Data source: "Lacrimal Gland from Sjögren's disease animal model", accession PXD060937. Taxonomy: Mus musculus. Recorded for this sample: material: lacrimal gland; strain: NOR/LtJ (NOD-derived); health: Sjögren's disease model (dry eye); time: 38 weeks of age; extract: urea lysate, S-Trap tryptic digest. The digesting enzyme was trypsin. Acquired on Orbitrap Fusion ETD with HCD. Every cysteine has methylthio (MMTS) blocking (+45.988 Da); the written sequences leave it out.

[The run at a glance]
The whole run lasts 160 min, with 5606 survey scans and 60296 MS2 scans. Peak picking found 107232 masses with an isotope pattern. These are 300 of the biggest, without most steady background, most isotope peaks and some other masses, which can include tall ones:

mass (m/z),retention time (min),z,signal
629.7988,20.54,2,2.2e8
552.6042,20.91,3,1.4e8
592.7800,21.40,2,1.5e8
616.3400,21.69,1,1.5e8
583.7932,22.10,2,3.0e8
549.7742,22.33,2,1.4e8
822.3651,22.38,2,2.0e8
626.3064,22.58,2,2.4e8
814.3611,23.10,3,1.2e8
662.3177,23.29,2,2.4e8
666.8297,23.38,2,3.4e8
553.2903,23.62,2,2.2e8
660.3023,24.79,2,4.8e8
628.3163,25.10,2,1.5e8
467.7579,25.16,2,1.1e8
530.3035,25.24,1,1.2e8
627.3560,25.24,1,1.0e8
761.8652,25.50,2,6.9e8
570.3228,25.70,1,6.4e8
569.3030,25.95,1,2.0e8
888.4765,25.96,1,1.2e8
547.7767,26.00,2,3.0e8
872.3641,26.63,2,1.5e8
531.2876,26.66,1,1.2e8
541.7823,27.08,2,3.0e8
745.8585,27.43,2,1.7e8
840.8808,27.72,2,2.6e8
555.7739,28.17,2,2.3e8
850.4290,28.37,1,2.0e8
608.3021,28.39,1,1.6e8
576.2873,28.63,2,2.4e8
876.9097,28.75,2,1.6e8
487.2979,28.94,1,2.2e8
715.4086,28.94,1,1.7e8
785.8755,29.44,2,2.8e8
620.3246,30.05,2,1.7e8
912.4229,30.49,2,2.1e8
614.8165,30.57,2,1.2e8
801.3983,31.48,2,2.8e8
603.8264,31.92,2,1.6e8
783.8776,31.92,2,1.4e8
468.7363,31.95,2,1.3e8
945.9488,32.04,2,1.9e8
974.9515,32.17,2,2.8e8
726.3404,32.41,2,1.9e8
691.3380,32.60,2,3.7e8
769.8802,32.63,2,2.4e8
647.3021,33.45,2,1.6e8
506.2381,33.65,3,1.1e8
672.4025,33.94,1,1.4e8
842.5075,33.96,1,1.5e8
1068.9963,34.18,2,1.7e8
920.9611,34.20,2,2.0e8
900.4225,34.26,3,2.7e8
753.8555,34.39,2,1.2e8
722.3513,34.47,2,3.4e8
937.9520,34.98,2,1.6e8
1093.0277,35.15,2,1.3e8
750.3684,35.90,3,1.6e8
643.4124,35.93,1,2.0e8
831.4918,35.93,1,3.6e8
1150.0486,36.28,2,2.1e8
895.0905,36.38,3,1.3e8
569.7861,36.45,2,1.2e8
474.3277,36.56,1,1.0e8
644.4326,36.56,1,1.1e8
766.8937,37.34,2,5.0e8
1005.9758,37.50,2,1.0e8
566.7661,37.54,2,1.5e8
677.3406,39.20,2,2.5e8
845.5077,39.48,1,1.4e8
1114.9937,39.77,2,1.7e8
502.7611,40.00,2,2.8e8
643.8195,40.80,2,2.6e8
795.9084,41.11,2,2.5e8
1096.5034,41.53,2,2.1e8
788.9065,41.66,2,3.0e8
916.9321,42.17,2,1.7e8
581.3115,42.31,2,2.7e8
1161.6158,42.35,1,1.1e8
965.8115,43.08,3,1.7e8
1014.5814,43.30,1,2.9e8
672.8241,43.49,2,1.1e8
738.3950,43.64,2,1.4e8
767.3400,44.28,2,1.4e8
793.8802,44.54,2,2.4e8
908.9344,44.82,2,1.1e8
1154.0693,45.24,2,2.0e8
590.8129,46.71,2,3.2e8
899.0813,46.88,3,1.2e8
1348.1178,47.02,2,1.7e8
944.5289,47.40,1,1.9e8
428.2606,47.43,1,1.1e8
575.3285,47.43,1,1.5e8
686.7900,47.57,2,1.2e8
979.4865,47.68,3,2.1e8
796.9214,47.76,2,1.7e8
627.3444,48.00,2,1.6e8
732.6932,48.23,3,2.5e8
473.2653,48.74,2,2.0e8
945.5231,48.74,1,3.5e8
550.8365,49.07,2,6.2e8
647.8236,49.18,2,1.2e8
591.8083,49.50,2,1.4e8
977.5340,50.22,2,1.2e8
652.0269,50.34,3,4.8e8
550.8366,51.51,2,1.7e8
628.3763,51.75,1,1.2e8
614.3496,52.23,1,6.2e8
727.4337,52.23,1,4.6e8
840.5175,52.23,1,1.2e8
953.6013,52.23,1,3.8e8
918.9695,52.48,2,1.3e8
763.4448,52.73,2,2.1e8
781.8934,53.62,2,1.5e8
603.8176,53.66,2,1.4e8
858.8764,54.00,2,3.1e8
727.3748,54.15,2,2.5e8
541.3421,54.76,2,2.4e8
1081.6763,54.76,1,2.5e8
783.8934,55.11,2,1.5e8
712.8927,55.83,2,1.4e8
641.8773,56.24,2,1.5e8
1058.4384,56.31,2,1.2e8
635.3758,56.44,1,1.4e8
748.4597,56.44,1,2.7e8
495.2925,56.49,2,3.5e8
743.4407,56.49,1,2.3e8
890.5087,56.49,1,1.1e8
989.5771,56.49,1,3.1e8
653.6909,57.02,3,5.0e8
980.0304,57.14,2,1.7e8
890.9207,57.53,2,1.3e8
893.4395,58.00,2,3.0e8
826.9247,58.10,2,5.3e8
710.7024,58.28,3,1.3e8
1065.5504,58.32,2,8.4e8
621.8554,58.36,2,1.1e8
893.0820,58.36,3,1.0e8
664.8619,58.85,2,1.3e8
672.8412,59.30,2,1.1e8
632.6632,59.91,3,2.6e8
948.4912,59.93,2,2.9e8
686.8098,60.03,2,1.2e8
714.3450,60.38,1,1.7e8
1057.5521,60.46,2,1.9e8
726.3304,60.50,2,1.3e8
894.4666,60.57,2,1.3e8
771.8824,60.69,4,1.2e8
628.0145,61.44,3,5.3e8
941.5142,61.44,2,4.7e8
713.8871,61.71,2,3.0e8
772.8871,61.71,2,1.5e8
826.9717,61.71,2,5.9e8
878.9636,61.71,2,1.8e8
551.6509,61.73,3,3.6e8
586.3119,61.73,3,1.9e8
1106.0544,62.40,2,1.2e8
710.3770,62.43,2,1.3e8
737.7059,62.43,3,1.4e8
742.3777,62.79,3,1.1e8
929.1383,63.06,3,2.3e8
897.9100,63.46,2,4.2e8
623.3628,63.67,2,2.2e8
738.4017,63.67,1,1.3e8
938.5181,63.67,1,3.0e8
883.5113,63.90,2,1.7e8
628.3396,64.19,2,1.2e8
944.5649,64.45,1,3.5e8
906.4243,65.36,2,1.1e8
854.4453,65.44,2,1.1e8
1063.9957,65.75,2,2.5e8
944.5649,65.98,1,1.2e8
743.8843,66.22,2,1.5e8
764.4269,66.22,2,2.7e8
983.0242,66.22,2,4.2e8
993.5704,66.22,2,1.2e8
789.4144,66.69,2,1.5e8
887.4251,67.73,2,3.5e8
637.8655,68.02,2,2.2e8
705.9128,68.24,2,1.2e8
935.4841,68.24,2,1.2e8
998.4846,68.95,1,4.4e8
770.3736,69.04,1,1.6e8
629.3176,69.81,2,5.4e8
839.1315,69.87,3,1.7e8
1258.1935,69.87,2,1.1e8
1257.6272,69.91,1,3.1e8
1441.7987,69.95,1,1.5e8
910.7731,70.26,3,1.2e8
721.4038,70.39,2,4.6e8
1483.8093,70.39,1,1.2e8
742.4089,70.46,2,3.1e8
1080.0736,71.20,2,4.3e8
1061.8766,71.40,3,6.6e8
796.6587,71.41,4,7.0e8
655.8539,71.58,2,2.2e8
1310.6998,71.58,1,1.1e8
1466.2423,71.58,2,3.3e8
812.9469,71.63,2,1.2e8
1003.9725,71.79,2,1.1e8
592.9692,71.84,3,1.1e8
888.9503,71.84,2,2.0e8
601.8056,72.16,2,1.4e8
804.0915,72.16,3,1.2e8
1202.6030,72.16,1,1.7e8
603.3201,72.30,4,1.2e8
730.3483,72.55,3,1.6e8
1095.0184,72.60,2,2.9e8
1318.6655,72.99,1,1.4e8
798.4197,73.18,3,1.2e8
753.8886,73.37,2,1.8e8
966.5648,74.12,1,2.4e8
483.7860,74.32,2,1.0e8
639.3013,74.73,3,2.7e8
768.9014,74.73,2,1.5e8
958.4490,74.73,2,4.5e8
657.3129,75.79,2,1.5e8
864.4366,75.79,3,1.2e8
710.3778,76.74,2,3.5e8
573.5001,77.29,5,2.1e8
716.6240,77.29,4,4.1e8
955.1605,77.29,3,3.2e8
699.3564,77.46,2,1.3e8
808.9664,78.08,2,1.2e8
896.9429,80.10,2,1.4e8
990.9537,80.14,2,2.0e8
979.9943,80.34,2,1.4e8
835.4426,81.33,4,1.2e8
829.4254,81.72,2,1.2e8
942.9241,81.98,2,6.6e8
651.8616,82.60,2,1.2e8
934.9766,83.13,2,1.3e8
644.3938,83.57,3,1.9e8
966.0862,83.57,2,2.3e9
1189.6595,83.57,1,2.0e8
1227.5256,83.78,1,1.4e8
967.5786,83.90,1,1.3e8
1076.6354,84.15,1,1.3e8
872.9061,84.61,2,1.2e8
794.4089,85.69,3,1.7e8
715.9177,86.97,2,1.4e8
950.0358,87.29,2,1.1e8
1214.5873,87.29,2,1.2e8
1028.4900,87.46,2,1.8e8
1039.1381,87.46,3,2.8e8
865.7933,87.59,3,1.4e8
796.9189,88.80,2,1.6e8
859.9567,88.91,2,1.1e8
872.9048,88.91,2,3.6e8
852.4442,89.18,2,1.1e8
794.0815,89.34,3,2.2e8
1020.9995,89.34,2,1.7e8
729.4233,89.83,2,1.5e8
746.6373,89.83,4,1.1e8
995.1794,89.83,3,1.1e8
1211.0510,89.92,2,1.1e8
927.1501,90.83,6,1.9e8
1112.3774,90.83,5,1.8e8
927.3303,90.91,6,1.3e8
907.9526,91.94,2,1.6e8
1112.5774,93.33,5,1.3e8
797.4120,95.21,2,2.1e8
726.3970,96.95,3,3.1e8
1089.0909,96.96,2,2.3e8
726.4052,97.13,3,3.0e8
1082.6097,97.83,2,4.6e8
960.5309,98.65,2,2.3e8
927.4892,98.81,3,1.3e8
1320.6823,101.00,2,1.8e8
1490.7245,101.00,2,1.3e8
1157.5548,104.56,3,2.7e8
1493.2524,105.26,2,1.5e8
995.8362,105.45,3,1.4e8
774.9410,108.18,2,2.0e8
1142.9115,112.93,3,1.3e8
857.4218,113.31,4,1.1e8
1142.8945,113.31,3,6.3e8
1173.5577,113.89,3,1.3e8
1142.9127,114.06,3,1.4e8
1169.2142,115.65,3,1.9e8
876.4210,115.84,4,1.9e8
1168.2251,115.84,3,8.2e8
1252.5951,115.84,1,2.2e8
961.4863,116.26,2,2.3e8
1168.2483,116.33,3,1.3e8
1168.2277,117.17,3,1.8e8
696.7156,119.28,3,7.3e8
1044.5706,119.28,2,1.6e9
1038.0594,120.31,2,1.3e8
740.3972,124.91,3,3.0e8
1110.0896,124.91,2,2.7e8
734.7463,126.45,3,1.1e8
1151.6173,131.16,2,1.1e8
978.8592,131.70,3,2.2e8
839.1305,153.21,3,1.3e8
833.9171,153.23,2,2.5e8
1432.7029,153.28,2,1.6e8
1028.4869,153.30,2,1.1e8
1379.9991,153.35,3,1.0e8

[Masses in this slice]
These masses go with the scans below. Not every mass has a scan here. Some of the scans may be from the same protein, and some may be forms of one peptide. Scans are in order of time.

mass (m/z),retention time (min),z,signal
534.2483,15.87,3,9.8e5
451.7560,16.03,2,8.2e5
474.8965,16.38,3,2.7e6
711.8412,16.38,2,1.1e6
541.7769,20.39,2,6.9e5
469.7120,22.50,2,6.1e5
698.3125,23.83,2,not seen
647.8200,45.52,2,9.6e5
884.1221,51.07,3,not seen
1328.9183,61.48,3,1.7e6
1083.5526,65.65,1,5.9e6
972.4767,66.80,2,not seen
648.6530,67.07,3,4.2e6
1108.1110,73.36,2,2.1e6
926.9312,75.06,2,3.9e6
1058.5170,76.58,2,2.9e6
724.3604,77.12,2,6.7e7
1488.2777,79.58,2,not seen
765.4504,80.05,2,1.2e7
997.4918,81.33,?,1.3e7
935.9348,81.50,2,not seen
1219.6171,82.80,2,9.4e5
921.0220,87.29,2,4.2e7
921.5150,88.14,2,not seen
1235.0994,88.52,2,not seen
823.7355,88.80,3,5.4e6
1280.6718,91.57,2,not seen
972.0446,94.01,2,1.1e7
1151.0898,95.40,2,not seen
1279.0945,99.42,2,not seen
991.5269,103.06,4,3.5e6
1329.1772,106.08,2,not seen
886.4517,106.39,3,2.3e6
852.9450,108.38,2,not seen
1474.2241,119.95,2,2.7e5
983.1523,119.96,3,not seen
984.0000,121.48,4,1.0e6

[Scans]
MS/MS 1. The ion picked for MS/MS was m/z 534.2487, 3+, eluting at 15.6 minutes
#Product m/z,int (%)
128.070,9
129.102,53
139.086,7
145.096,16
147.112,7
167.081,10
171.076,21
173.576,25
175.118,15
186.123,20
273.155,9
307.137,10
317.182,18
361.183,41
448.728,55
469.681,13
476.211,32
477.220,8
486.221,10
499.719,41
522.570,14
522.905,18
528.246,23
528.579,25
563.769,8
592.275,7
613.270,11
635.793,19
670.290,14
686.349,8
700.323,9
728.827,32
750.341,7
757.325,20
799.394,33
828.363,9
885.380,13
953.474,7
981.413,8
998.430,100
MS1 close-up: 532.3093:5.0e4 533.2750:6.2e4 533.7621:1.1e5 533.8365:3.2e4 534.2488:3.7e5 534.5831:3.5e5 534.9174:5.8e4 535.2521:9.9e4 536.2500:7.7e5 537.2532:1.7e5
Explained peaks: 175.12 -> y1; 613.27 -> b8; 670.29 -> b9; 757.33 -> b10; 528.25 -> precursor-H2O³⁺; 528.58 -> precursor-NH3³⁺
Interpretation: DGPAGGTGGSGGPGGSLGSR [60%]
Source protein: SH3 and multiple ankyrin repeat domains protein 1 (Shank1, D3YZU1), if the peptide is right

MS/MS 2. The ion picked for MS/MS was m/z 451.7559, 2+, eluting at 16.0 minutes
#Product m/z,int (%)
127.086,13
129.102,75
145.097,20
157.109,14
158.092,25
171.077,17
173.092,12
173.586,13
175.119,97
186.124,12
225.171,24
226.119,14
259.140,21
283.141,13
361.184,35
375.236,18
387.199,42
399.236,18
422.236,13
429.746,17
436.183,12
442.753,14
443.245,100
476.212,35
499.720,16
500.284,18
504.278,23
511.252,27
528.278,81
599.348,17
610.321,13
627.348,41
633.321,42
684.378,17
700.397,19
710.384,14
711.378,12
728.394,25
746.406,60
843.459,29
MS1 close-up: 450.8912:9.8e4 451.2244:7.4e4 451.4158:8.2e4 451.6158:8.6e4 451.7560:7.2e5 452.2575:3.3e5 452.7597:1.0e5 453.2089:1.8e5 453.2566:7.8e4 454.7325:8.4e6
Explained peaks: 175.12 -> y1; 375.24 -> y3; 504.28 -> y4; 633.32 -> y5; 746.41 -> y6; 399.24 -> b3; 528.28 -> b4; 627.35 -> b5; 728.39 -> b6; 157.11 -> y1-H2O; 158.09 -> y1-NH3; 259.14 -> y2-NH3; 511.25 -> b4-NH3; 610.32 -> b5-NH3; 710.38 -> b6-H2O; 500.28 -> a4; 599.35 -> a5; 700.40 -> a6; 442.75 -> precursor-H2O²⁺; 443.25 -> precursor-NH3²⁺
Interpretation: RLEEVTR [99%]
Source protein: Ribosome-binding protein 1 (Rrbp1, Q99PL5) (or a close relative)

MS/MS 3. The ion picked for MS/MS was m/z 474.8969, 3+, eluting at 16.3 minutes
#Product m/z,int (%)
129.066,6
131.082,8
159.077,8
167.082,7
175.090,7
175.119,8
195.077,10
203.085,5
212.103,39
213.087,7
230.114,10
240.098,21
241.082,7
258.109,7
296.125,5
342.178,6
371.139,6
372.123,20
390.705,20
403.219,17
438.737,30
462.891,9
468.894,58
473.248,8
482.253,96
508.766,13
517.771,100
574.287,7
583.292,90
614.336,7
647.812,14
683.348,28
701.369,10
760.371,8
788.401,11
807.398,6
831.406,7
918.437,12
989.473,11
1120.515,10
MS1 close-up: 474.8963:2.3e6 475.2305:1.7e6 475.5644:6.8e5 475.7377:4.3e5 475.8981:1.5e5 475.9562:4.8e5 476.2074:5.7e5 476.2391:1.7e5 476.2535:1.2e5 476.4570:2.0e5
Explained peaks: 482.25 -> y8²⁺; 517.77 -> y9²⁺; 583.29 -> y10²⁺; 647.81 -> y11²⁺; 258.11 -> b2; 473.25 -> y8-H2O²⁺; 508.77 -> y9-H2O²⁺; 574.29 -> y10-H2O²⁺; 240.10 -> b2-H2O; 241.08 -> b2-NH3; 371.14 -> b3-H2O; 372.12 -> b3-NH3; 230.11 -> a2; 468.89 -> precursor-H2O³⁺; 175.09 -> internal MA-CO; 203.09 -> internal MA
Interpretation: QEMALTCEKPVK [90%]
Source protein: Multimerin-1 (Mmrn1, B2RPV6)

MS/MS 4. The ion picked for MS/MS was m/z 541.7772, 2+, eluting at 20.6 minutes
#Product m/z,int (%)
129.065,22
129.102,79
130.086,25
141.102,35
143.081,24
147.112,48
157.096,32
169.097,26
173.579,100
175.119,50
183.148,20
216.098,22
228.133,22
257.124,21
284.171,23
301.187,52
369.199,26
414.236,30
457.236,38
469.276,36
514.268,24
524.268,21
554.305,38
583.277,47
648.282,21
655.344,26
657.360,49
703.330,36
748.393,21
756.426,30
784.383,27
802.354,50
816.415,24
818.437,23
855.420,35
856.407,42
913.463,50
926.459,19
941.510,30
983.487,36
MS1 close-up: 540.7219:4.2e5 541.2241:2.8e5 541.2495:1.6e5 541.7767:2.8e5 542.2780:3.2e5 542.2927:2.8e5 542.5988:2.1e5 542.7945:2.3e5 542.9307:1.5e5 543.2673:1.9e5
Explained peaks: 147.11 -> y1; 284.17 -> y2; 655.34 -> y5; 784.38 -> y6; 855.42 -> y7; 926.46 -> y8; 983.49 -> y9; 157.10 -> b2; 228.13 -> b3; 130.09 -> y1-NH3; 129.10 -> a2
Interpretation: VGAAEEELHK [99%]
Source protein: Ribosome-binding protein 1 (Rrbp1, Q99PL5)

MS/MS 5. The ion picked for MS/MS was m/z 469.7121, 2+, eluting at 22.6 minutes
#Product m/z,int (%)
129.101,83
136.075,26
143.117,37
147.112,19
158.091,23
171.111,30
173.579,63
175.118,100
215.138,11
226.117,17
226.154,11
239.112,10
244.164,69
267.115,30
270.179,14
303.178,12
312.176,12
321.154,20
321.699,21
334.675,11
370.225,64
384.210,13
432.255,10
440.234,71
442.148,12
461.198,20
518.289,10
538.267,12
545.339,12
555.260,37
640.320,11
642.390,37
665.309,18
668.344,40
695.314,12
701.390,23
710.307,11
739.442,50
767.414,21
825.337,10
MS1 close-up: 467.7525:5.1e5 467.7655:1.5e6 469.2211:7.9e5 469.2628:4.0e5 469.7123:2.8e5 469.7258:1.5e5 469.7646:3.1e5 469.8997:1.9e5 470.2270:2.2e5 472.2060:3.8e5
Explained peaks: 175.12 -> y1; 518.29 -> y4; 158.09 -> y1-NH3; 461.20 -> precursor-NH3²⁺
Interpretation: RCDELTR [90%]
Source protein: Probable ATP-dependent RNA helicase DDX5 (Ddx5, Q61656)

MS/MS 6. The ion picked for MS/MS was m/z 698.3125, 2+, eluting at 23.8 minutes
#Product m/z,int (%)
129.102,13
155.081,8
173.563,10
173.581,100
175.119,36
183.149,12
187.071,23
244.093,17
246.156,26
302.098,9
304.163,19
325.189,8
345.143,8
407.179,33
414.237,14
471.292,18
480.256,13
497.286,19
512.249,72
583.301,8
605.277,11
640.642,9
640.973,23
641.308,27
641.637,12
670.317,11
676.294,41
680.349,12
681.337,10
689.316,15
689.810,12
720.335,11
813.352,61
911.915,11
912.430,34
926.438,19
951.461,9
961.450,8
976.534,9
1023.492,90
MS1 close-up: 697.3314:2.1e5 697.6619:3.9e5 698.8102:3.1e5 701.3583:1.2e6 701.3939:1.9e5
Explained peaks: 175.12 -> y1; 304.16 -> y2; 676.29 -> y5; 813.35 -> y6; 407.18 -> y6²⁺; 926.44 -> y7; 1023.49 -> y8; 512.25 -> y8²⁺; 605.28 -> y10²⁺; 187.07 -> b2; 244.09 -> b3; 720.34 -> b7; 689.32 -> precursor-H2O²⁺; 302.10 -> internal DGE
Interpretation: ADGEPLHNEEER [99%]
Source protein: DDRGK domain-containing protein 1 (Ddrgk1, Q80WW9)

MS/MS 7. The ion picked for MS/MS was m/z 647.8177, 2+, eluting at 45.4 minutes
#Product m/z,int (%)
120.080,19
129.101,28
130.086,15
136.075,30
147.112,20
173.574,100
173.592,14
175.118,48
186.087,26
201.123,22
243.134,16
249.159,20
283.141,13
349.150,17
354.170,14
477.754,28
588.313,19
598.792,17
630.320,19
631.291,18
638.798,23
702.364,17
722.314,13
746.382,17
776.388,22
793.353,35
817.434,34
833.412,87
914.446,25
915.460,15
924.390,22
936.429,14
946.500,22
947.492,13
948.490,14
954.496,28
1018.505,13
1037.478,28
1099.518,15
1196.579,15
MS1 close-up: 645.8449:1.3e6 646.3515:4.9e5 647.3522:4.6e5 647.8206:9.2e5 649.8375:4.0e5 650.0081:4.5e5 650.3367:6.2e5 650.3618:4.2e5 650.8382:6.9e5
Explained peaks: 175.12 -> y1; 588.31 -> y5; 746.38 -> y7; 833.41 -> y8; 946.50 -> y9; 186.09 -> b2; 349.15 -> b3; 136.08 -> Y immonium
Interpretation: ANYISSAADNIR [90%]
Source protein: Golgin subfamily A member 5 (Golga5, Q9QYE6)

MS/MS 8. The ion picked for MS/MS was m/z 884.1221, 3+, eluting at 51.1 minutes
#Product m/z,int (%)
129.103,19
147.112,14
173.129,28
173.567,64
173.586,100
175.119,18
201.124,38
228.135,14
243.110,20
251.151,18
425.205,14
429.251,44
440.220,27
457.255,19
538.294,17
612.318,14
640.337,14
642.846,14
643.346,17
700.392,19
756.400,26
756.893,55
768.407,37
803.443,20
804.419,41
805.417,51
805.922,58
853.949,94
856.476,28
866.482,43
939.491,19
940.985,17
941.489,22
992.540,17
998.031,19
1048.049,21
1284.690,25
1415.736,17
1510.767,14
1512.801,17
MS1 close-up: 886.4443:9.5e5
Explained peaks: 147.11 -> y1; 429.25 -> y4; 768.41 -> y7; 1415.74 -> y14; 1512.80 -> y15; 756.89 -> y15²⁺; 805.42 -> y16²⁺; 853.95 -> y17²⁺; 940.99 -> y19²⁺; 1048.05 -> y21²⁺; 201.12 -> b2; 129.10 -> y1-H2O; 440.22 -> y9-NH3²⁺; 992.54 -> y10-NH3; 538.29 -> b5-H2O; 640.34 -> b6-NH3; 173.13 -> a2; 805.92 -> y16²⁺ isotope; 941.49 -> y19²⁺ isotope
Interpretation: SLINQTLSSPPPPHGDLGAPQNPNAK [90%]
Source protein: Integrin beta-4 (Itgb4, A2A863)

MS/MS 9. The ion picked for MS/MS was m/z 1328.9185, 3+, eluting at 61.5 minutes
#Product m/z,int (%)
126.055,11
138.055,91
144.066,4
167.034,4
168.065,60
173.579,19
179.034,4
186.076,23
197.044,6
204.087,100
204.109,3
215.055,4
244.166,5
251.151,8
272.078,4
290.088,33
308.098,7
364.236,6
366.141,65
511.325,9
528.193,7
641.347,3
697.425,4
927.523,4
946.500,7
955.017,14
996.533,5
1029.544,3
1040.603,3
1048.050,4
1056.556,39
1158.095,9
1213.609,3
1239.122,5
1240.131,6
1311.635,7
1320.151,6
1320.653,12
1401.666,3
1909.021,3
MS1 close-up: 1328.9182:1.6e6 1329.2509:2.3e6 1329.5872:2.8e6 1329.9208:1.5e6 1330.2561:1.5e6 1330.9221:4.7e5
Explained peaks: 244.17 -> y2; 511.33 -> y5; 697.43 -> y7; 927.52 -> y9; 1040.60 -> y10; 251.15 -> b2; 364.24 -> b3; 641.35 -> b5; 138.06 -> HexNAc fragment; 144.07 -> HexNAc fragment; 168.07 -> HexNAc-2H2O; 186.08 -> HexNAc-H2O; 204.09 -> HexNAc; 290.09 -> NeuGc-H2O; 308.10 -> NeuGc; 366.14 -> HexHexNAc; 528.19 -> Hex2HexNAc; 955.02 -> Y0²⁺; 1056.56 -> Y1²⁺; 1158.10 -> Y2²⁺; 1239.12 -> Y3²⁺; 1320.15 -> Y4²⁺; 1909.02 -> Y0; 1320.65 -> Y4²⁺ isotope
Interpretation: LHINYNN(HexNAc4Hex4NeuGc2)LTESVGPLPK as its M+1 isotope [90%]
Source protein: Lumican (Lum, P51885)

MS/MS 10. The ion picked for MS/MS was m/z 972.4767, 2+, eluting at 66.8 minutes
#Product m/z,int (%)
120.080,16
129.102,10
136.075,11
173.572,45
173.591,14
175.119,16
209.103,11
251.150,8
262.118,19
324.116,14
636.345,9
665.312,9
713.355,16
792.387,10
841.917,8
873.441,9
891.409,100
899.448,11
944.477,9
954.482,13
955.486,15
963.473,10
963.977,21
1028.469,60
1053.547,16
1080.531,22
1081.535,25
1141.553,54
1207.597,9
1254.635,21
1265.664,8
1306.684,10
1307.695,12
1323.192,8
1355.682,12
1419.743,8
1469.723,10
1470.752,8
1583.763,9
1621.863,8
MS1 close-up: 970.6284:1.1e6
Explained peaks: 175.12 -> y1; 324.12 -> y2; 665.31 -> y5; 891.41 -> y7; 1028.47 -> y8; 1141.55 -> y9; 1254.64 -> y10; 1355.68 -> y11; 1469.72 -> y12; 1583.76 -> y13; 792.39 -> y13²⁺; 841.92 -> y14²⁺; 262.12 -> b2; 1053.55 -> b9; 963.47 -> precursor-H2O²⁺; 251.15 -> internal LH; 120.08 -> F immonium; 963.98 -> precursor-H2O²⁺ isotope
Interpretation: FNVNNTILHPEIVECR [99%]
Source protein: Xaa-Pro dipeptidase (Pepd, Q11136)

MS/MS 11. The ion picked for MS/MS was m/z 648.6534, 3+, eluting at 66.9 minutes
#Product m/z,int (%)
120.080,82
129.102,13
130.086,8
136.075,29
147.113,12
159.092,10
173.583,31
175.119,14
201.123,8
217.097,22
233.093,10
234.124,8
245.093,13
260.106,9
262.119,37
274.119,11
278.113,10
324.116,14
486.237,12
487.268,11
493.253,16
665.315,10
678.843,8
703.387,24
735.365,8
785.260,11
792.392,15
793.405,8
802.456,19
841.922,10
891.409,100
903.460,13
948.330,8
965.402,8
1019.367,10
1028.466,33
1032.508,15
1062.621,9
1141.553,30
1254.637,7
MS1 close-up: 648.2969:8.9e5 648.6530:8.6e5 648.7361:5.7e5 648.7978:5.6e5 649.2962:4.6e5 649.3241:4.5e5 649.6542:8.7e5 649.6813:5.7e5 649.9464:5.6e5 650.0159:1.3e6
The same neutral mass as scan 10, at another charge and at about the same time. The peaks in common include scan 10's y2, y5, y7, y8, y9, y10, y13²⁺ and y14²⁺.
Explained peaks: 175.12 -> y1; 324.12 -> y2; 665.32 -> y5; 891.41 -> y7; 1028.47 -> y8; 1141.55 -> y9; 1254.64 -> y10; 735.37 -> y12²⁺; 792.39 -> y13²⁺; 841.92 -> y14²⁺; 262.12 -> b2; 245.09 -> b2-NH3; 234.12 -> a2; 120.08 -> F immonium
Interpretation: FNVNNTILHPEIVECR [99%]
Source protein: Xaa-Pro dipeptidase (Pepd, Q11136)

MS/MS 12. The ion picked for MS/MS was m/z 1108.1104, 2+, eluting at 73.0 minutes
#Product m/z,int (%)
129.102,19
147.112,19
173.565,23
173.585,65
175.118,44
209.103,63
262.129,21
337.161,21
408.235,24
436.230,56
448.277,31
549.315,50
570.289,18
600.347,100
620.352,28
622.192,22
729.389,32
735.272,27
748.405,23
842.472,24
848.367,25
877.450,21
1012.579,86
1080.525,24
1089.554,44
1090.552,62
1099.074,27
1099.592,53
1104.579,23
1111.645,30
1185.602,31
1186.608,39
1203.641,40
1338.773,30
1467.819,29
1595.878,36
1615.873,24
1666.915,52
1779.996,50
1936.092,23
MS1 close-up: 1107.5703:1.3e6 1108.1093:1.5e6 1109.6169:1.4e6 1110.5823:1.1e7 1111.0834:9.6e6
Explained peaks: 175.12 -> y1; 600.35 -> y5; 729.39 -> y6; 842.47 -> y7; 1012.58 -> y9; 1111.65 -> y10; 1338.77 -> y12; 1467.82 -> y13; 1595.88 -> y14; 1666.92 -> y15; 1780.00 -> y16; 1936.09 -> y18; 209.10 -> b2; 337.16 -> b4; 436.23 -> b5; 549.32 -> b6; 620.35 -> b7; 748.41 -> b8; 877.45 -> b9; 1104.58 -> b11; 1203.64 -> b12; 1615.87 -> b16; 262.13 -> b3-H2O; 1186.61 -> b12-NH3; 408.24 -> a5; 1099.59 -> precursor-NH3²⁺
Interpretation: HAAGVLAQENLVGLLEPINTR [99%]
Source protein: Putative hydroxypyruvate isomerase (Hyi, Q8R1F5)

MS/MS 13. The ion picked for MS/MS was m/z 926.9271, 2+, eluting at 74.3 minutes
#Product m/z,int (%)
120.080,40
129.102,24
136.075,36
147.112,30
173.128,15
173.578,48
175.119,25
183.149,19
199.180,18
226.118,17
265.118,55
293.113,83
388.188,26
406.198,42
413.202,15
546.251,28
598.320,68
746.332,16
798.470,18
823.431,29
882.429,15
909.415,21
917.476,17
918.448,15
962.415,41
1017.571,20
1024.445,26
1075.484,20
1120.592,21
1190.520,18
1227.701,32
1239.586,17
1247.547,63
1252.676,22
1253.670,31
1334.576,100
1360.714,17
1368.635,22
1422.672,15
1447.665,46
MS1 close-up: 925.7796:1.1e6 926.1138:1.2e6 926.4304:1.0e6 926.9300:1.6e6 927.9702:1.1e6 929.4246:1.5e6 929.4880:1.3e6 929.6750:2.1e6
Explained peaks: 147.11 -> y1; 546.25 -> y4; 746.33 -> y6; 962.42 -> y8; 1075.48 -> y9; 1190.52 -> y10; 1247.55 -> y11; 1334.58 -> y12; 1447.67 -> y13; 293.11 -> b2; 406.20 -> b3; 129.10 -> y1-H2O; 388.19 -> b3-H2O; 265.12 -> a2; 136.08 -> Y immonium
Interpretation: EYLLSGDISEAEHCLK [99%]
Source protein: Programmed cell death protein 4 (Pdcd4, Q61823)

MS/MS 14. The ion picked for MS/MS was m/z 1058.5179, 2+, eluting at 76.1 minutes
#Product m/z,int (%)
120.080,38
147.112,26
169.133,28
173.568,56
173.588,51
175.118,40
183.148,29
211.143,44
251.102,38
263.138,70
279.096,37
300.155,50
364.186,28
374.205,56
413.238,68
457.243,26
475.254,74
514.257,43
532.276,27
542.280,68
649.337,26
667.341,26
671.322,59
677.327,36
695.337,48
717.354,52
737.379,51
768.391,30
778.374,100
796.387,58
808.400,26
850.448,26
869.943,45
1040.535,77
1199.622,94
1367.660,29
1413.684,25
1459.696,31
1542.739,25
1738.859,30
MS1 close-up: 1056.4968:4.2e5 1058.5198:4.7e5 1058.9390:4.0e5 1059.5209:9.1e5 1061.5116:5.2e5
Explained peaks: 147.11 -> y1; 717.35 -> y6; 1413.68 -> y12; 1542.74 -> y13; 1738.86 -> y15; 869.94 -> y15²⁺; 279.10 -> b2; 768.39 -> b14-H2O²⁺; 251.10 -> a2; 120.08 -> F immonium
Interpretation: DYVPVEGELLFHPGETWK [90%]
Source protein: Integrin beta-4 (Itgb4, A2A863)

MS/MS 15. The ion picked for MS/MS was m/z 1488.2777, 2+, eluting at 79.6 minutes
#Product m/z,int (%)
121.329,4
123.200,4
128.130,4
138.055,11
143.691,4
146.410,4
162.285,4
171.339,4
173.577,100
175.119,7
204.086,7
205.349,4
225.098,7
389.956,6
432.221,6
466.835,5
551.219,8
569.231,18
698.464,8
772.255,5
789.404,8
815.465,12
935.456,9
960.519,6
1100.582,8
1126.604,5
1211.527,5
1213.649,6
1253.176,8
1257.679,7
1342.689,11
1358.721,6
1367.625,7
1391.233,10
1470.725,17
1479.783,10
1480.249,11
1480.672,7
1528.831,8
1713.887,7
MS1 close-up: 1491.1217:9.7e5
Explained peaks: 175.12 -> y1; 789.40 -> y7; 1257.68 -> y12; 1713.89 -> y17; 225.10 -> b2; 569.23 -> b5; 935.46 -> b9; 551.22 -> b5-H2O; 1479.78 -> precursor-NH3²⁺
Interpretation: SHNTEPGLVLTLGQGDVGQLGLGESVLER [90%]
Source protein: Regulator of chromosome condensation (Rcc1, Q8VE37)

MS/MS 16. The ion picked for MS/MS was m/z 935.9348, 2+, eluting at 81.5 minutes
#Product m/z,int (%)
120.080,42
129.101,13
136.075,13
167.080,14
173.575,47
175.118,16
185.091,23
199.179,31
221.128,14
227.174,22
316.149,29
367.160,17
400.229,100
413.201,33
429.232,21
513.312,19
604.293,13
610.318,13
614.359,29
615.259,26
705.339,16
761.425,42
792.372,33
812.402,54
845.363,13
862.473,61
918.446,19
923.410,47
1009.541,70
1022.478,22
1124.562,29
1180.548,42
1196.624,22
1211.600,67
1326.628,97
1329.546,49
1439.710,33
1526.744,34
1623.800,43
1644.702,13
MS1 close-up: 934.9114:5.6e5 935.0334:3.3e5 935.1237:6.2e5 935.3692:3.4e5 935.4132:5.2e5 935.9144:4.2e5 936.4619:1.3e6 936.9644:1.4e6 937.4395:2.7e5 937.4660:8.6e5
Explained peaks: 604.29 -> y5; 705.34 -> y6; 792.37 -> y7; 923.41 -> y8; 1022.48 -> y9; 1180.55 -> y11; 1329.55 -> y12; 227.17 -> b2; 429.23 -> b4; 129.10 -> y1-H2O; 199.18 -> a2; 316.15 -> internal LSD
Interpretation: LLSDLCGTVMSTNDVEK [99%]
Source protein: Programmed cell death protein 4 (Pdcd4, Q61823)

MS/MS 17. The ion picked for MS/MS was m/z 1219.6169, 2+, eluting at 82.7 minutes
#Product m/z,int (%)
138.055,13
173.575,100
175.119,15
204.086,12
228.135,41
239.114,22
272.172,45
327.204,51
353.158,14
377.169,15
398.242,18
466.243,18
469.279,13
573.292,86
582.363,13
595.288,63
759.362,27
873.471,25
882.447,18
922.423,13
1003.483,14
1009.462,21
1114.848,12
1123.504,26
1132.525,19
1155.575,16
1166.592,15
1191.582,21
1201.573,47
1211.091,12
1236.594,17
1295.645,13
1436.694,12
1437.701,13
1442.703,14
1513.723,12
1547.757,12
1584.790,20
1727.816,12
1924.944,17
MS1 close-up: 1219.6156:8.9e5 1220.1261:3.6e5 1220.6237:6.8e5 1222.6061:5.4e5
Explained peaks: 377.17 -> y3; 573.29 -> y5; 759.36 -> y7; 922.42 -> y8; 1009.46 -> y9; 1123.50 -> y10; 1236.59 -> y11; 1436.69 -> y13; 1727.82 -> y15; 228.14 -> b2; 327.20 -> b3; 582.36 -> b6; 873.47 -> b8; 1547.76 -> y14-NH3; 398.24 -> internal NVLA; 1437.70 -> y13 isotope
Interpretation: INVLAAQYQSLLNSYGEPVDDK as its M+1 isotope [90%]
Source protein: Dynamin-1-like protein (Dnm1l, Q8K1M6)

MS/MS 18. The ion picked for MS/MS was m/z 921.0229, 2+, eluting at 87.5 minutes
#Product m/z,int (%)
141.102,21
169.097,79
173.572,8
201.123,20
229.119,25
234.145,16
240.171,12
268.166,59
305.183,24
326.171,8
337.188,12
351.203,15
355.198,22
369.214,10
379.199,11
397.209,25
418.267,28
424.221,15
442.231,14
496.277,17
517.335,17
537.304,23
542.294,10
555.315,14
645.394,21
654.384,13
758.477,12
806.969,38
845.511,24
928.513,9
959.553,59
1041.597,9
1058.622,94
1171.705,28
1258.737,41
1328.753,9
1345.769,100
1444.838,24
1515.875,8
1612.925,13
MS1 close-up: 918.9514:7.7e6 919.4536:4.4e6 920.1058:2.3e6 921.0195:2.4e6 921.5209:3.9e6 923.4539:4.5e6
Explained peaks: 234.15 -> y2; 305.18 -> y3; 418.27 -> y4; 517.34 -> y5; 645.39 -> y6; 758.48 -> y7; 845.51 -> y8; 959.55 -> y9; 1058.62 -> y10; 1171.71 -> y11; 1258.74 -> y12; 1345.77 -> y13; 1444.84 -> y14; 1515.88 -> y15; 1612.93 -> y16; 806.97 -> y16²⁺; 229.12 -> b2; 326.17 -> b3; 397.21 -> b4; 496.28 -> b5; 1041.60 -> y10-NH3; 1328.75 -> y13-NH3; 379.20 -> b4-H2O; 201.12 -> a2; 369.21 -> a4; 141.10 -> internal PA-CO; 169.10 -> internal PA; 268.17 -> internal PAV; 355.20 -> internal PAVS; 442.23 -> internal PAVSS; 555.32 -> internal PAVSSI
Interpretation: VEPAVSSIVNSIQVLASK [99%]
Source protein: Ribosome-binding protein 1 (Rrbp1, Q99PL5)

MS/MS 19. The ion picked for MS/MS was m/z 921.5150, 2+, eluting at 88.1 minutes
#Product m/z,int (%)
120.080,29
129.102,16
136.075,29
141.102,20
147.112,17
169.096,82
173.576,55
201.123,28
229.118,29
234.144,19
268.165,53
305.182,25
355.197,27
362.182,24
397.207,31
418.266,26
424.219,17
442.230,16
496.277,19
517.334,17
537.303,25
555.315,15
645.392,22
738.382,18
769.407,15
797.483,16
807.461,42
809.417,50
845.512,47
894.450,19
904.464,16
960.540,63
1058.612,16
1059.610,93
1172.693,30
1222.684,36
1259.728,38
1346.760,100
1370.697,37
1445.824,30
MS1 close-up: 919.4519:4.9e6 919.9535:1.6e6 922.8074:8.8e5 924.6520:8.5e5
Against scan 18, this peptide measures about 0.98 Da heavier. Recurring here: scan 18's b4, b5, y2, y3, y4, y5, y6 and y8. Shifted by that mass: scan 18's y9 to 960.54, y10 to 1059.61, y11 to 1172.69, y12 to 1259.73, y13 to 1346.76.
Explained peaks: 147.11 -> y1; 234.14 -> y2; 305.18 -> y3; 418.27 -> y4; 517.33 -> y5; 645.39 -> y6; 845.51 -> y8; 960.54 -> y9; 1059.61 -> y10; 1172.69 -> y11; 1259.73 -> y12; 1346.76 -> y13; 1445.82 -> y14; 807.46 -> y16²⁺; 229.12 -> b2; 397.21 -> b4; 496.28 -> b5; 129.10 -> y1-H2O; 201.12 -> a2; 141.10 -> internal PA-CO; 169.10 -> internal PA; 268.17 -> internal PAV; 355.20 -> internal PAVS; 442.23 -> internal PAVSS; 555.32 -> internal PAVSSI
Interpretation: VEPAVSSIVN(deam)SIQVLASK [99%]
Source protein: Ribosome-binding protein 1 (Rrbp1, Q99PL5)

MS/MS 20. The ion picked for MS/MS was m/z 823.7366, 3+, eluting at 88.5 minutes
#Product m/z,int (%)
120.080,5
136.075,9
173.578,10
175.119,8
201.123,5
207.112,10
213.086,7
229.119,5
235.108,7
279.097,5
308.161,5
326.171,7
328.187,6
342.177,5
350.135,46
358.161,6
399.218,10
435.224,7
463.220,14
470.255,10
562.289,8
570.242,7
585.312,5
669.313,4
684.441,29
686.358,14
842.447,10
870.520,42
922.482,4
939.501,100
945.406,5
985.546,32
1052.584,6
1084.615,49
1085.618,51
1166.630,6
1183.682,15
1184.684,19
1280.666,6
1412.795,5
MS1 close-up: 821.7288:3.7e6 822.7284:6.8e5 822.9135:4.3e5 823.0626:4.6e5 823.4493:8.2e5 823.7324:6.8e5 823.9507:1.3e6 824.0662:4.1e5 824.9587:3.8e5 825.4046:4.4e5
Explained peaks: 175.12 -> y1; 585.31 -> y5; 686.36 -> y6; 842.45 -> y8; 939.50 -> y9; 470.26 -> y9²⁺; 1052.58 -> y10; 1166.63 -> y11; 1280.67 -> y12; 945.41 -> b8; 922.48 -> y9-NH3; 213.09 -> b2-H2O; 326.17 -> b3-H2O; 570.24 -> b5-H2O; 669.31 -> b6-H2O; 342.18 -> internal LNN; 358.16 -> internal IED
Interpretation: ETIEDVEEMLNNLPGVTSVHSR [90%]
Source protein: 26S proteasome non-ATPase regulatory subunit 13 (Psmd13, Q9WVJ2)
Looks chimeric with: AYDLVVDWPVTLVR, charge 2, m/z 823.45; its peaks: 235.11 -> b2; 350.14 -> b3; 463.22 -> b4; 562.29 -> b5; 684.44 -> y6; 870.52 -> y7; 985.55 -> y8; 1084.62 -> y9; 1183.68 -> y10

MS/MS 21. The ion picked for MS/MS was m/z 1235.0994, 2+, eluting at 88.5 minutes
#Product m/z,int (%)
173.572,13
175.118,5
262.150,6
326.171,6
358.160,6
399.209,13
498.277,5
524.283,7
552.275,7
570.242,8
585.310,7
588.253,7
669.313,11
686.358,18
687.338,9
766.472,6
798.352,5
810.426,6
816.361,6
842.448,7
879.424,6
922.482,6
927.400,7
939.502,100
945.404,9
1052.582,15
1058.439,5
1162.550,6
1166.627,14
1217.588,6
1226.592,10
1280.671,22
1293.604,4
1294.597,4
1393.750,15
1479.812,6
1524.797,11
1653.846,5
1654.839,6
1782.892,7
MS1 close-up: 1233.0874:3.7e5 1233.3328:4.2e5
The same neutral mass as scan 20, in a different charge state and at about the same time. Shared peaks include scan 20's y1, y5, y6, y8, y9, y10, y11 and y12.
Explained peaks: 175.12 -> y1; 262.15 -> y2; 399.21 -> y3; 498.28 -> y4; 585.31 -> y5; 686.36 -> y6; 842.45 -> y8; 939.50 -> y9; 1052.58 -> y10; 1166.63 -> y11; 1280.67 -> y12; 1393.75 -> y13; 1524.80 -> y14; 1653.85 -> y15; 1782.89 -> y16; 588.25 -> b5; 816.36 -> b7; 945.40 -> b8; 922.48 -> y9-NH3; 326.17 -> b3-H2O; 570.24 -> b5-H2O; 669.31 -> b6-H2O; 798.35 -> b7-H2O; 927.40 -> b8-H2O; 1058.44 -> b9-H2O; 1226.59 -> precursor-NH3²⁺; 358.16 -> internal IED; 1654.84 -> y15 isotope
Interpretation: ETIEDVEEMLNNLPGVTSVHSR [99%]
Source protein: 26S proteasome non-ATPase regulatory subunit 13 (Psmd13, Q9WVJ2)

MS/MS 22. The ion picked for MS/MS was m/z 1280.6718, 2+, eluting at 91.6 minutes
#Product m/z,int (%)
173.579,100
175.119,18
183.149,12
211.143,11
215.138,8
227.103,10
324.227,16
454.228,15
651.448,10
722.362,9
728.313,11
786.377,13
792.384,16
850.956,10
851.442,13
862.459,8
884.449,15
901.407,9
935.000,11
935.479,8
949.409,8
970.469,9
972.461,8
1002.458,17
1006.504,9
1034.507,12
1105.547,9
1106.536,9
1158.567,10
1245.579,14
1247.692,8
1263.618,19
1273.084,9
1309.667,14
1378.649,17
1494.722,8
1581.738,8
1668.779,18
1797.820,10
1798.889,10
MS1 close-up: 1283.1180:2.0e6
Explained peaks: 175.12 -> y1; 792.38 -> y7; 1034.51 -> y9; 1105.55 -> y10; 1263.62 -> y12; 215.14 -> b2; 651.45 -> b6; 1158.57 -> y11-H2O
Interpretation: TLLPLLLESSTESAAEISSNSLER [90%]
Source protein: E3 ubiquitin-protein ligase UBR4 (Ubr4, A2AN08)

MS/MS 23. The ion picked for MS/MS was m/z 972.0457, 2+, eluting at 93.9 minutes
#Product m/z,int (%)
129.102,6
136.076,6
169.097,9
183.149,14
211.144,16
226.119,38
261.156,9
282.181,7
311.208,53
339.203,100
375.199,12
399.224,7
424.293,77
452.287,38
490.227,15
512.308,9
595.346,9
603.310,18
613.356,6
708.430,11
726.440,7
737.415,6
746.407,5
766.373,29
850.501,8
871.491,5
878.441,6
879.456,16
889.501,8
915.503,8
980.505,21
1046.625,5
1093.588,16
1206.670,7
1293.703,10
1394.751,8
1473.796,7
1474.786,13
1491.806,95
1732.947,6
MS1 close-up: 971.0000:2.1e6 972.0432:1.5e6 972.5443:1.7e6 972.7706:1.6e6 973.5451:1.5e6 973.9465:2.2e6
Explained peaks: 261.16 -> y2; 375.20 -> y3; 490.23 -> y4; 603.31 -> y5; 766.37 -> y6; 879.46 -> y7; 980.51 -> y8; 1093.59 -> y9; 1206.67 -> y10; 1293.70 -> y11; 1394.75 -> y12; 1491.81 -> y13; 746.41 -> y13²⁺; 1732.95 -> y16; 915.50 -> y17²⁺; 211.14 -> b2; 282.18 -> b3; 339.20 -> b4; 452.29 -> b5; 737.42 -> b8; 850.50 -> b9; 129.10 -> y1-H2O; 1473.80 -> y13-H2O; 1474.79 -> y13-NH3; 1046.63 -> b11-H2O; 183.15 -> a2; 311.21 -> a4; 424.29 -> a5; 169.10 -> internal PA; 226.12 -> internal PAG; 399.22 -> internal LPTS; 512.31 -> internal PTSLL; 613.36 -> internal PTSLLT; 136.08 -> Y immonium
Interpretation: LPAGLPTSLLTLYLDNNK [99%]
Source protein: Lumican (Lum, P51885)

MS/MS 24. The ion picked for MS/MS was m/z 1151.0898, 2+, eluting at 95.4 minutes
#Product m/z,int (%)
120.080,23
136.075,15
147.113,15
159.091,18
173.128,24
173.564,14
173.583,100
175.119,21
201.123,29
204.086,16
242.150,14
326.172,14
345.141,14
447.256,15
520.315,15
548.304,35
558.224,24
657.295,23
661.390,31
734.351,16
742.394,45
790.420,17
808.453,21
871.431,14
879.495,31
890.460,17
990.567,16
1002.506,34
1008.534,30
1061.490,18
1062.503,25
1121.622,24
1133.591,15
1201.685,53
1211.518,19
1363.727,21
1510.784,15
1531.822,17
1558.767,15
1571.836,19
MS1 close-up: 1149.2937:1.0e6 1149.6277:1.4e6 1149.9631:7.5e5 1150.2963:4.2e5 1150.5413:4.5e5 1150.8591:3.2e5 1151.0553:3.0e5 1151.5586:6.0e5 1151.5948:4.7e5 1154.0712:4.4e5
Explained peaks: 175.12 -> y1; 1201.69 -> y10; 1531.82 -> y13; 558.22 -> b5; 657.30 -> b6; 159.09 -> W immonium
Interpretation: (pyro)-QVSMEVISGWPNPQNLLHIR [90%]
Source protein: Glycosylated lysosomal membrane protein (Glmp, Q9JHJ3)

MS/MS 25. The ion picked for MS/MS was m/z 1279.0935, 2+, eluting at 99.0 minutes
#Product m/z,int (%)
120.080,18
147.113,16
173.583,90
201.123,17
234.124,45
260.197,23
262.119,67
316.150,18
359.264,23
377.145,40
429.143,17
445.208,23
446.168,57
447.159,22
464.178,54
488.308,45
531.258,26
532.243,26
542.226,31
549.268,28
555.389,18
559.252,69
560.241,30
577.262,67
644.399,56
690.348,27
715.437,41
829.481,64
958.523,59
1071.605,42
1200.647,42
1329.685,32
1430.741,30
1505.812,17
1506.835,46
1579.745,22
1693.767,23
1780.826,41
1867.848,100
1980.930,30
Explained peaks: 147.11 -> y1; 260.20 -> y2; 359.26 -> y3; 488.31 -> y4; 644.40 -> y6; 715.44 -> y7; 829.48 -> y8; 958.52 -> y9; 1071.61 -> y10; 1200.65 -> y11; 1329.69 -> y12; 1430.74 -> y13; 1579.75 -> y14; 1693.77 -> y15; 1780.83 -> y16; 1867.85 -> y17; 1980.93 -> y18; 262.12 -> b2; 377.15 -> b3; 464.18 -> b4; 577.26 -> b5; 690.35 -> b6; 446.17 -> b4-H2O; 559.25 -> b5-H2O; 560.24 -> b5-NH3; 234.12 -> a2; 549.27 -> a5; 201.12 -> internal SL; 316.15 -> internal DSL; 120.08 -> F immonium
Interpretation: NFDSLISSNCTEELENAGVEVLK [99%]
Source protein: Glutathione reductase, mitochondrial (Gsr, P47791)

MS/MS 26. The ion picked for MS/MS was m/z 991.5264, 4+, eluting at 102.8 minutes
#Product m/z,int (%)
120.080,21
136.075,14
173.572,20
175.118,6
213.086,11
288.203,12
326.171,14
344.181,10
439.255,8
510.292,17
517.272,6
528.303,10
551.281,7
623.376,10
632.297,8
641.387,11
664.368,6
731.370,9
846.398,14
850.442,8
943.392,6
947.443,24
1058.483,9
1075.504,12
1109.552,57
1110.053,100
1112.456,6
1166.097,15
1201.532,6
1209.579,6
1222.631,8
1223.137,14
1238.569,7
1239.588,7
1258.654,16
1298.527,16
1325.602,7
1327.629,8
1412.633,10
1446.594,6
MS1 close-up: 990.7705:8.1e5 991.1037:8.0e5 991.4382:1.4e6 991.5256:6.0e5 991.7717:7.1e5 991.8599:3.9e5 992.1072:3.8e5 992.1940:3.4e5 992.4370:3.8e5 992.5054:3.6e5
Explained peaks: 551.28 -> y4; 664.37 -> y5; 850.44 -> y6; 1327.63 -> y10; 1109.55 -> y19²⁺; 1166.10 -> y20²⁺; 1222.63 -> b11; 326.17 -> internal ETL-H2O; 344.18 -> internal ETL; 120.08 -> F immonium; 136.08 -> Y immonium; 1110.05 -> y19²⁺ isotope
Interpretation: LHLAEAQTKETLLALLPGLSISAHQNYAEWLQEFK [60%]
Source protein: Ribosome-binding protein 1 (Rrbp1, Q99PL5), if the peptide is right

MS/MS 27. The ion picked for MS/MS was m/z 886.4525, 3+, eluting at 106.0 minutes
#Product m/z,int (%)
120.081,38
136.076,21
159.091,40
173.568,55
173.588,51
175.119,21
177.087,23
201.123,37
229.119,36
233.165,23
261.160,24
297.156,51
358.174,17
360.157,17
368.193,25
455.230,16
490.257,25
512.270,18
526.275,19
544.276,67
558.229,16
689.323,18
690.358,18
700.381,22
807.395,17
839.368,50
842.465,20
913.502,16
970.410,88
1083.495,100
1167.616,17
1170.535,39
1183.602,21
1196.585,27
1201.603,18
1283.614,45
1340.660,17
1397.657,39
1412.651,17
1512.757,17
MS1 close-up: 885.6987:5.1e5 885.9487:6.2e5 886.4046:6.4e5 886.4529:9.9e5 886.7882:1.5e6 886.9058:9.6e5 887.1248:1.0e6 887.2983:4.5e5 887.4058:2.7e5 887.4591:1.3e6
Explained peaks: 177.09 -> y2; 544.28 -> y6; 842.47 -> b8; 913.50 -> b9; 1201.60 -> b12; 358.17 -> y4-H2O; 512.27 -> b5-H2O; 1183.60 -> b12-H2O; 159.09 -> W immonium
Interpretation: VSITELAQASNSLISWGQDLPAQASA [60%]
Source protein: DDRGK domain-containing protein 1 (Ddrgk1, Q80WW9), if the peptide is right
Looks chimeric with: LFIGGLSFETTDDSLR, charge 2, m/z 885.95; its peaks: 175.12 -> y1; 261.16 -> b2; 1083.50 -> y9; 1170.54 -> y10; 1283.61 -> y11; 1397.66 -> y13

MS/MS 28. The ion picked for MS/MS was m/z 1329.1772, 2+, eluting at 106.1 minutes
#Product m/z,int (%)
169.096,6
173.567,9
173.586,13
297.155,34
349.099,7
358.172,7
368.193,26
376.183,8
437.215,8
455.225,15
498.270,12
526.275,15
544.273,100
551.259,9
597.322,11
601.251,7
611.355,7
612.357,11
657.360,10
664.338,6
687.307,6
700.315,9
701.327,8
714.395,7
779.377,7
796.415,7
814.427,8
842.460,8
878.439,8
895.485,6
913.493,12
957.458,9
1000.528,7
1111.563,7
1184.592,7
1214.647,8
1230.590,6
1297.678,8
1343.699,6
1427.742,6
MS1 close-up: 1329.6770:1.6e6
Explained peaks: 376.18 -> y4; 544.27 -> y6; 657.36 -> y7; 957.46 -> y10; 1230.59 -> y12; 714.40 -> b7; 842.46 -> b8; 913.49 -> b9; 1000.53 -> b10; 358.17 -> y4-H2O; 169.10 -> b2-H2O; 895.49 -> b9-H2O; 1184.59 -> b12-NH3; 1297.68 -> b13-NH3; 297.16 -> internal PAQ; 368.19 -> internal PAQA; 455.23 -> internal PAQAS
Interpretation: VSITELAQASNSLISWGQDLPAQASA [90%]
Source protein: DDRGK domain-containing protein 1 (Ddrgk1, Q80WW9)

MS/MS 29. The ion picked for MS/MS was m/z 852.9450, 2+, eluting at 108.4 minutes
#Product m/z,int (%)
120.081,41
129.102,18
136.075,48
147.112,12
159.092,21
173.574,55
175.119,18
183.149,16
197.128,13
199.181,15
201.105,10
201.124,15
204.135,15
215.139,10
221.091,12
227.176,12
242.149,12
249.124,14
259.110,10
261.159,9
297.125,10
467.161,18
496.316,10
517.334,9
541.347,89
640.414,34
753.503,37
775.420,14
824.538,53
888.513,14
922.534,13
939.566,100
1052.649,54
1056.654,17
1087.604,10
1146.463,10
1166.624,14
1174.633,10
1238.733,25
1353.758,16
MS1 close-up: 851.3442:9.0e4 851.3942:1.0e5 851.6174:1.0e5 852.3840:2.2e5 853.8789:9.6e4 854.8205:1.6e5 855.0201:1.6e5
Explained peaks: 175.12 -> y1; 541.35 -> y5; 640.41 -> y6; 753.50 -> y7; 824.54 -> y8; 939.57 -> y9; 1052.65 -> y10; 1238.73 -> y11; 1353.76 -> y12; 221.09 -> b2; 467.16 -> b4; 922.53 -> y9-NH3; 197.13 -> internal VP; 136.08 -> Y immonium; 159.09 -> W immonium
Interpretation: YGMDWLDALVPVLGR [99%]
Source protein: Aminopeptidase (Lvrn, E9QJR0)

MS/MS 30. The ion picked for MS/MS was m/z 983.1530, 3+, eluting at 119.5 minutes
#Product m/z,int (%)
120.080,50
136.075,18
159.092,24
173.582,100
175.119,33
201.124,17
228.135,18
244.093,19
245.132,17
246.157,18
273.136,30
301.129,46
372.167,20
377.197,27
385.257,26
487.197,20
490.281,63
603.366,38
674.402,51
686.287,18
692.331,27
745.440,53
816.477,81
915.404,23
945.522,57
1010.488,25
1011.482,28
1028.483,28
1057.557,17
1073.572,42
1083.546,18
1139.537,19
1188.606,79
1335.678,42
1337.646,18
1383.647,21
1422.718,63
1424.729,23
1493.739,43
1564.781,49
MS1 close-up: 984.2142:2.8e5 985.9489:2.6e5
Explained peaks: 175.12 -> y1; 246.16 -> y2; 377.20 -> y3; 490.28 -> y4; 603.37 -> y5; 674.40 -> y6; 745.44 -> y7; 816.48 -> y8; 945.52 -> y9; 1073.57 -> y10; 1188.61 -> y11; 1335.68 -> y12; 1422.72 -> y13; 1493.74 -> y14; 1564.78 -> y15; 301.13 -> b2; 372.17 -> b3; 487.20 -> b4; 686.29 -> b6; 915.40 -> b8; 1028.48 -> b9; 273.14 -> a2; 228.14 -> internal NI; 244.09 -> internal DQ; 245.13 -> internal LM; 120.08 -> F immonium; 159.09 -> W immonium
Interpretation: NWADAQTQIQNIAASFDQEAAAILMAR [99%]
Source protein: Protein transport protein Sec23A (Sec23a, Q01405)

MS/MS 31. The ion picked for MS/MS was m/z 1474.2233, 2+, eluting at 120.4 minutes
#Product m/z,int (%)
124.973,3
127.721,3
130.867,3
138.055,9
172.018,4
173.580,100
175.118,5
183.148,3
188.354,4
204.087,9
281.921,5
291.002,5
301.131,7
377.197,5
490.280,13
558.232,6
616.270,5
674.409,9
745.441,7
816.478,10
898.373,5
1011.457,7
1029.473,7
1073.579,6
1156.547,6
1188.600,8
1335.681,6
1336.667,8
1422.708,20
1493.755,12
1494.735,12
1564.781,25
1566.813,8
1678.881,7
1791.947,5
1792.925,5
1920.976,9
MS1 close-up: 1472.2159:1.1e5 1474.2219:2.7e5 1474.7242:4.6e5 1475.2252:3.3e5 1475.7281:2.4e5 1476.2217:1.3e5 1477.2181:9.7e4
Same neutral mass as scan 30, at another charge. Recurring here: that scan's y7, y8, y10, y11, y12, y13, y14 and y15.
Explained peaks: 175.12 -> y1; 377.20 -> y3; 490.28 -> y4; 674.41 -> y6; 745.44 -> y7; 816.48 -> y8; 1073.58 -> y10; 1188.60 -> y11; 1335.68 -> y12; 1422.71 -> y13; 1493.76 -> y14; 1564.78 -> y15; 301.13 -> b2; 558.23 -> b5; 1156.55 -> b10; 898.37 -> b8-NH3; 1011.46 -> b9-NH3
Interpretation: NWADAQTQIQNIAASFDQEAAAILMAR [99%]
Source protein: Protein transport protein Sec23A (Sec23a, Q01405)

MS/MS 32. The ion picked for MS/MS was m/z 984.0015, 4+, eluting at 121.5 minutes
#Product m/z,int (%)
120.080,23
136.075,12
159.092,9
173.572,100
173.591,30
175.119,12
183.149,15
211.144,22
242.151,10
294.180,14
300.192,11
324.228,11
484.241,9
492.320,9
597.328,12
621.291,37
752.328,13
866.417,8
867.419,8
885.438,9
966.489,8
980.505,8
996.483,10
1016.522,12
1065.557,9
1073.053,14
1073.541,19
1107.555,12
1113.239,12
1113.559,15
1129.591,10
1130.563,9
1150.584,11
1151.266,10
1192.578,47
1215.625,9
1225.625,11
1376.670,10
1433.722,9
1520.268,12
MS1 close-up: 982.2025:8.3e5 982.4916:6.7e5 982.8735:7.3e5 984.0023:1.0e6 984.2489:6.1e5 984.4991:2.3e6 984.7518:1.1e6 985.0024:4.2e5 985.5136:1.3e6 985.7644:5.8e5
Explained peaks: 294.18 -> y2; 621.29 -> y5; 752.33 -> y6; 1192.58 -> y10; 1433.72 -> y12; 1113.56 -> y19²⁺; 1225.63 -> y21²⁺; 1150.58 -> y30³⁺; 484.24 -> b5; 597.33 -> b6; 300.19 -> internal LSV; 324.23 -> internal PLL; 120.08 -> F immonium; 159.09 -> W immonium
Interpretation: ASDPLLSVLMWGVNHSINELSHVQIPVMLMPDDFK [90%]
Source protein: Phosphatidylinositol 5-phosphate 4-kinase type-2 alpha (Pip4k2a, O70172)

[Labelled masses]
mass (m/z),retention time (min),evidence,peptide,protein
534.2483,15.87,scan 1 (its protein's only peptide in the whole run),DGPAGGTGGSGGPGGSLGSR (uncertain),"Shank1, if the peptide is right (rests on one peptide)"
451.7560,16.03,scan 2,RLEEVTR,Rrbp1 (or a close relative)
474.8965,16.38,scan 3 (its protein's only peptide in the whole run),QEMALTCEKPVK,Mmrn1 (rests on one peptide)
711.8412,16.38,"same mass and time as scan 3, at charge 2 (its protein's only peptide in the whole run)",QEMALTCEKPVK,Mmrn1 (rests on one peptide)
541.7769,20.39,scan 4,VGAAEEELHK,Rrbp1
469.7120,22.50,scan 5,RCDELTR,Ddx5
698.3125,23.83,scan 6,ADGEPLHNEEER,Ddrgk1
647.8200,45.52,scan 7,ANYISSAADNIR,Golga5
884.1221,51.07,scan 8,SLINQTLSSPPPPHGDLGAPQNPNAK,Itgb4
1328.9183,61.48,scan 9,LHINYNN(HexNAc4Hex4NeuGc2)LTESVGPLPK as its M+1 isotope,Lum
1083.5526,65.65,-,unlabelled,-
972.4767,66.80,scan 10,FNVNNTILHPEIVECR,Pepd
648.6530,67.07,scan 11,FNVNNTILHPEIVECR,Pepd
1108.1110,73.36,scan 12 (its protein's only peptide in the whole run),HAAGVLAQENLVGLLEPINTR,Hyi (rests on one peptide)
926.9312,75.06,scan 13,EYLLSGDISEAEHCLK,Pdcd4
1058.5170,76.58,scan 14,DYVPVEGELLFHPGETWK,Itgb4
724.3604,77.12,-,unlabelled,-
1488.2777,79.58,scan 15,SHNTEPGLVLTLGQGDVGQLGLGESVLER,Rcc1
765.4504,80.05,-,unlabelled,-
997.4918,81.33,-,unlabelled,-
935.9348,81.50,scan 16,LLSDLCGTVMSTNDVEK,Pdcd4
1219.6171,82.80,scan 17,INVLAAQYQSLLNSYGEPVDDK as its M+1 isotope,Dnm1l
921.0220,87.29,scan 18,VEPAVSSIVNSIQVLASK,Rrbp1
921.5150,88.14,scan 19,VEPAVSSIVN(deam)SIQVLASK,Rrbp1
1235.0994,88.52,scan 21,ETIEDVEEMLNNLPGVTSVHSR,Psmd13
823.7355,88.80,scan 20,ETIEDVEEMLNNLPGVTSVHSR,Psmd13
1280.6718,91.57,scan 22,TLLPLLLESSTESAAEISSNSLER,Ubr4
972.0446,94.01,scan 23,LPAGLPTSLLTLYLDNNK,Lum
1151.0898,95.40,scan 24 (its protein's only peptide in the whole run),(pyro)-QVSMEVISGWPNPQNLLHIR,Glmp (rests on one peptide)
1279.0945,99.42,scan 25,NFDSLISSNCTEELENAGVEVLK,Gsr
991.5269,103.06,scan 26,LHLAEAQTKETLLALLPGLSISAHQNYAEWLQEFK (uncertain),"Rrbp1, if the peptide is right"
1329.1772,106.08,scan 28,VSITELAQASNSLISWGQDLPAQASA,Ddrgk1
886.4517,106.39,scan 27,VSITELAQASNSLISWGQDLPAQASA (uncertain),"Ddrgk1, if the peptide is right"
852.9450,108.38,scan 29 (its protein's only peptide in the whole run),YGMDWLDALVPVLGR,Lvrn (rests on one peptide)
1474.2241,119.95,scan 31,NWADAQTQIQNIAASFDQEAAAILMAR,Sec23a
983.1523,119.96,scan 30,NWADAQTQIQNIAASFDQEAAAILMAR,Sec23a
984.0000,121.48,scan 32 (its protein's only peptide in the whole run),ASDPLLSVLMWGVNHSINELSHVQIPVMLMPDDFK,Pip4k2a (rests on one peptide)

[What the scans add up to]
- Scans 2, 4, 18 and 19: 3 peptides of Ribosome-binding protein 1 (Rrbp1, Q99PL5). These scans cover residues 149-166, 1086-1092 and 1359-1368 of its 1605 residues. 1 of the peptides could also come from a close relative. Scan 26 may belong here too.
- Scans 6 and 28: 2 peptides of DDRGK domain-containing protein 1 (Ddrgk1, Q80WW9). These scans cover residues 31-42 and 290-315 of its 315 residues. Scan 27 may belong here too.
- Scans 8 and 14: 2 peptides of Integrin beta-4 (Itgb4, A2A863). These scans cover residues 1040-1057 and 1113-1138 of its 1818 residues.
- Scans 9 and 23: 2 peptides of Lumican (Lum, P51885). These scans cover residues 121-137 and 199-216 of its 338 residues.
- Scans 13 and 16: 2 peptides of Programmed cell death protein 4 (Pdcd4, Q61823). These scans cover residues 222-238 and 337-352 of its 469 residues.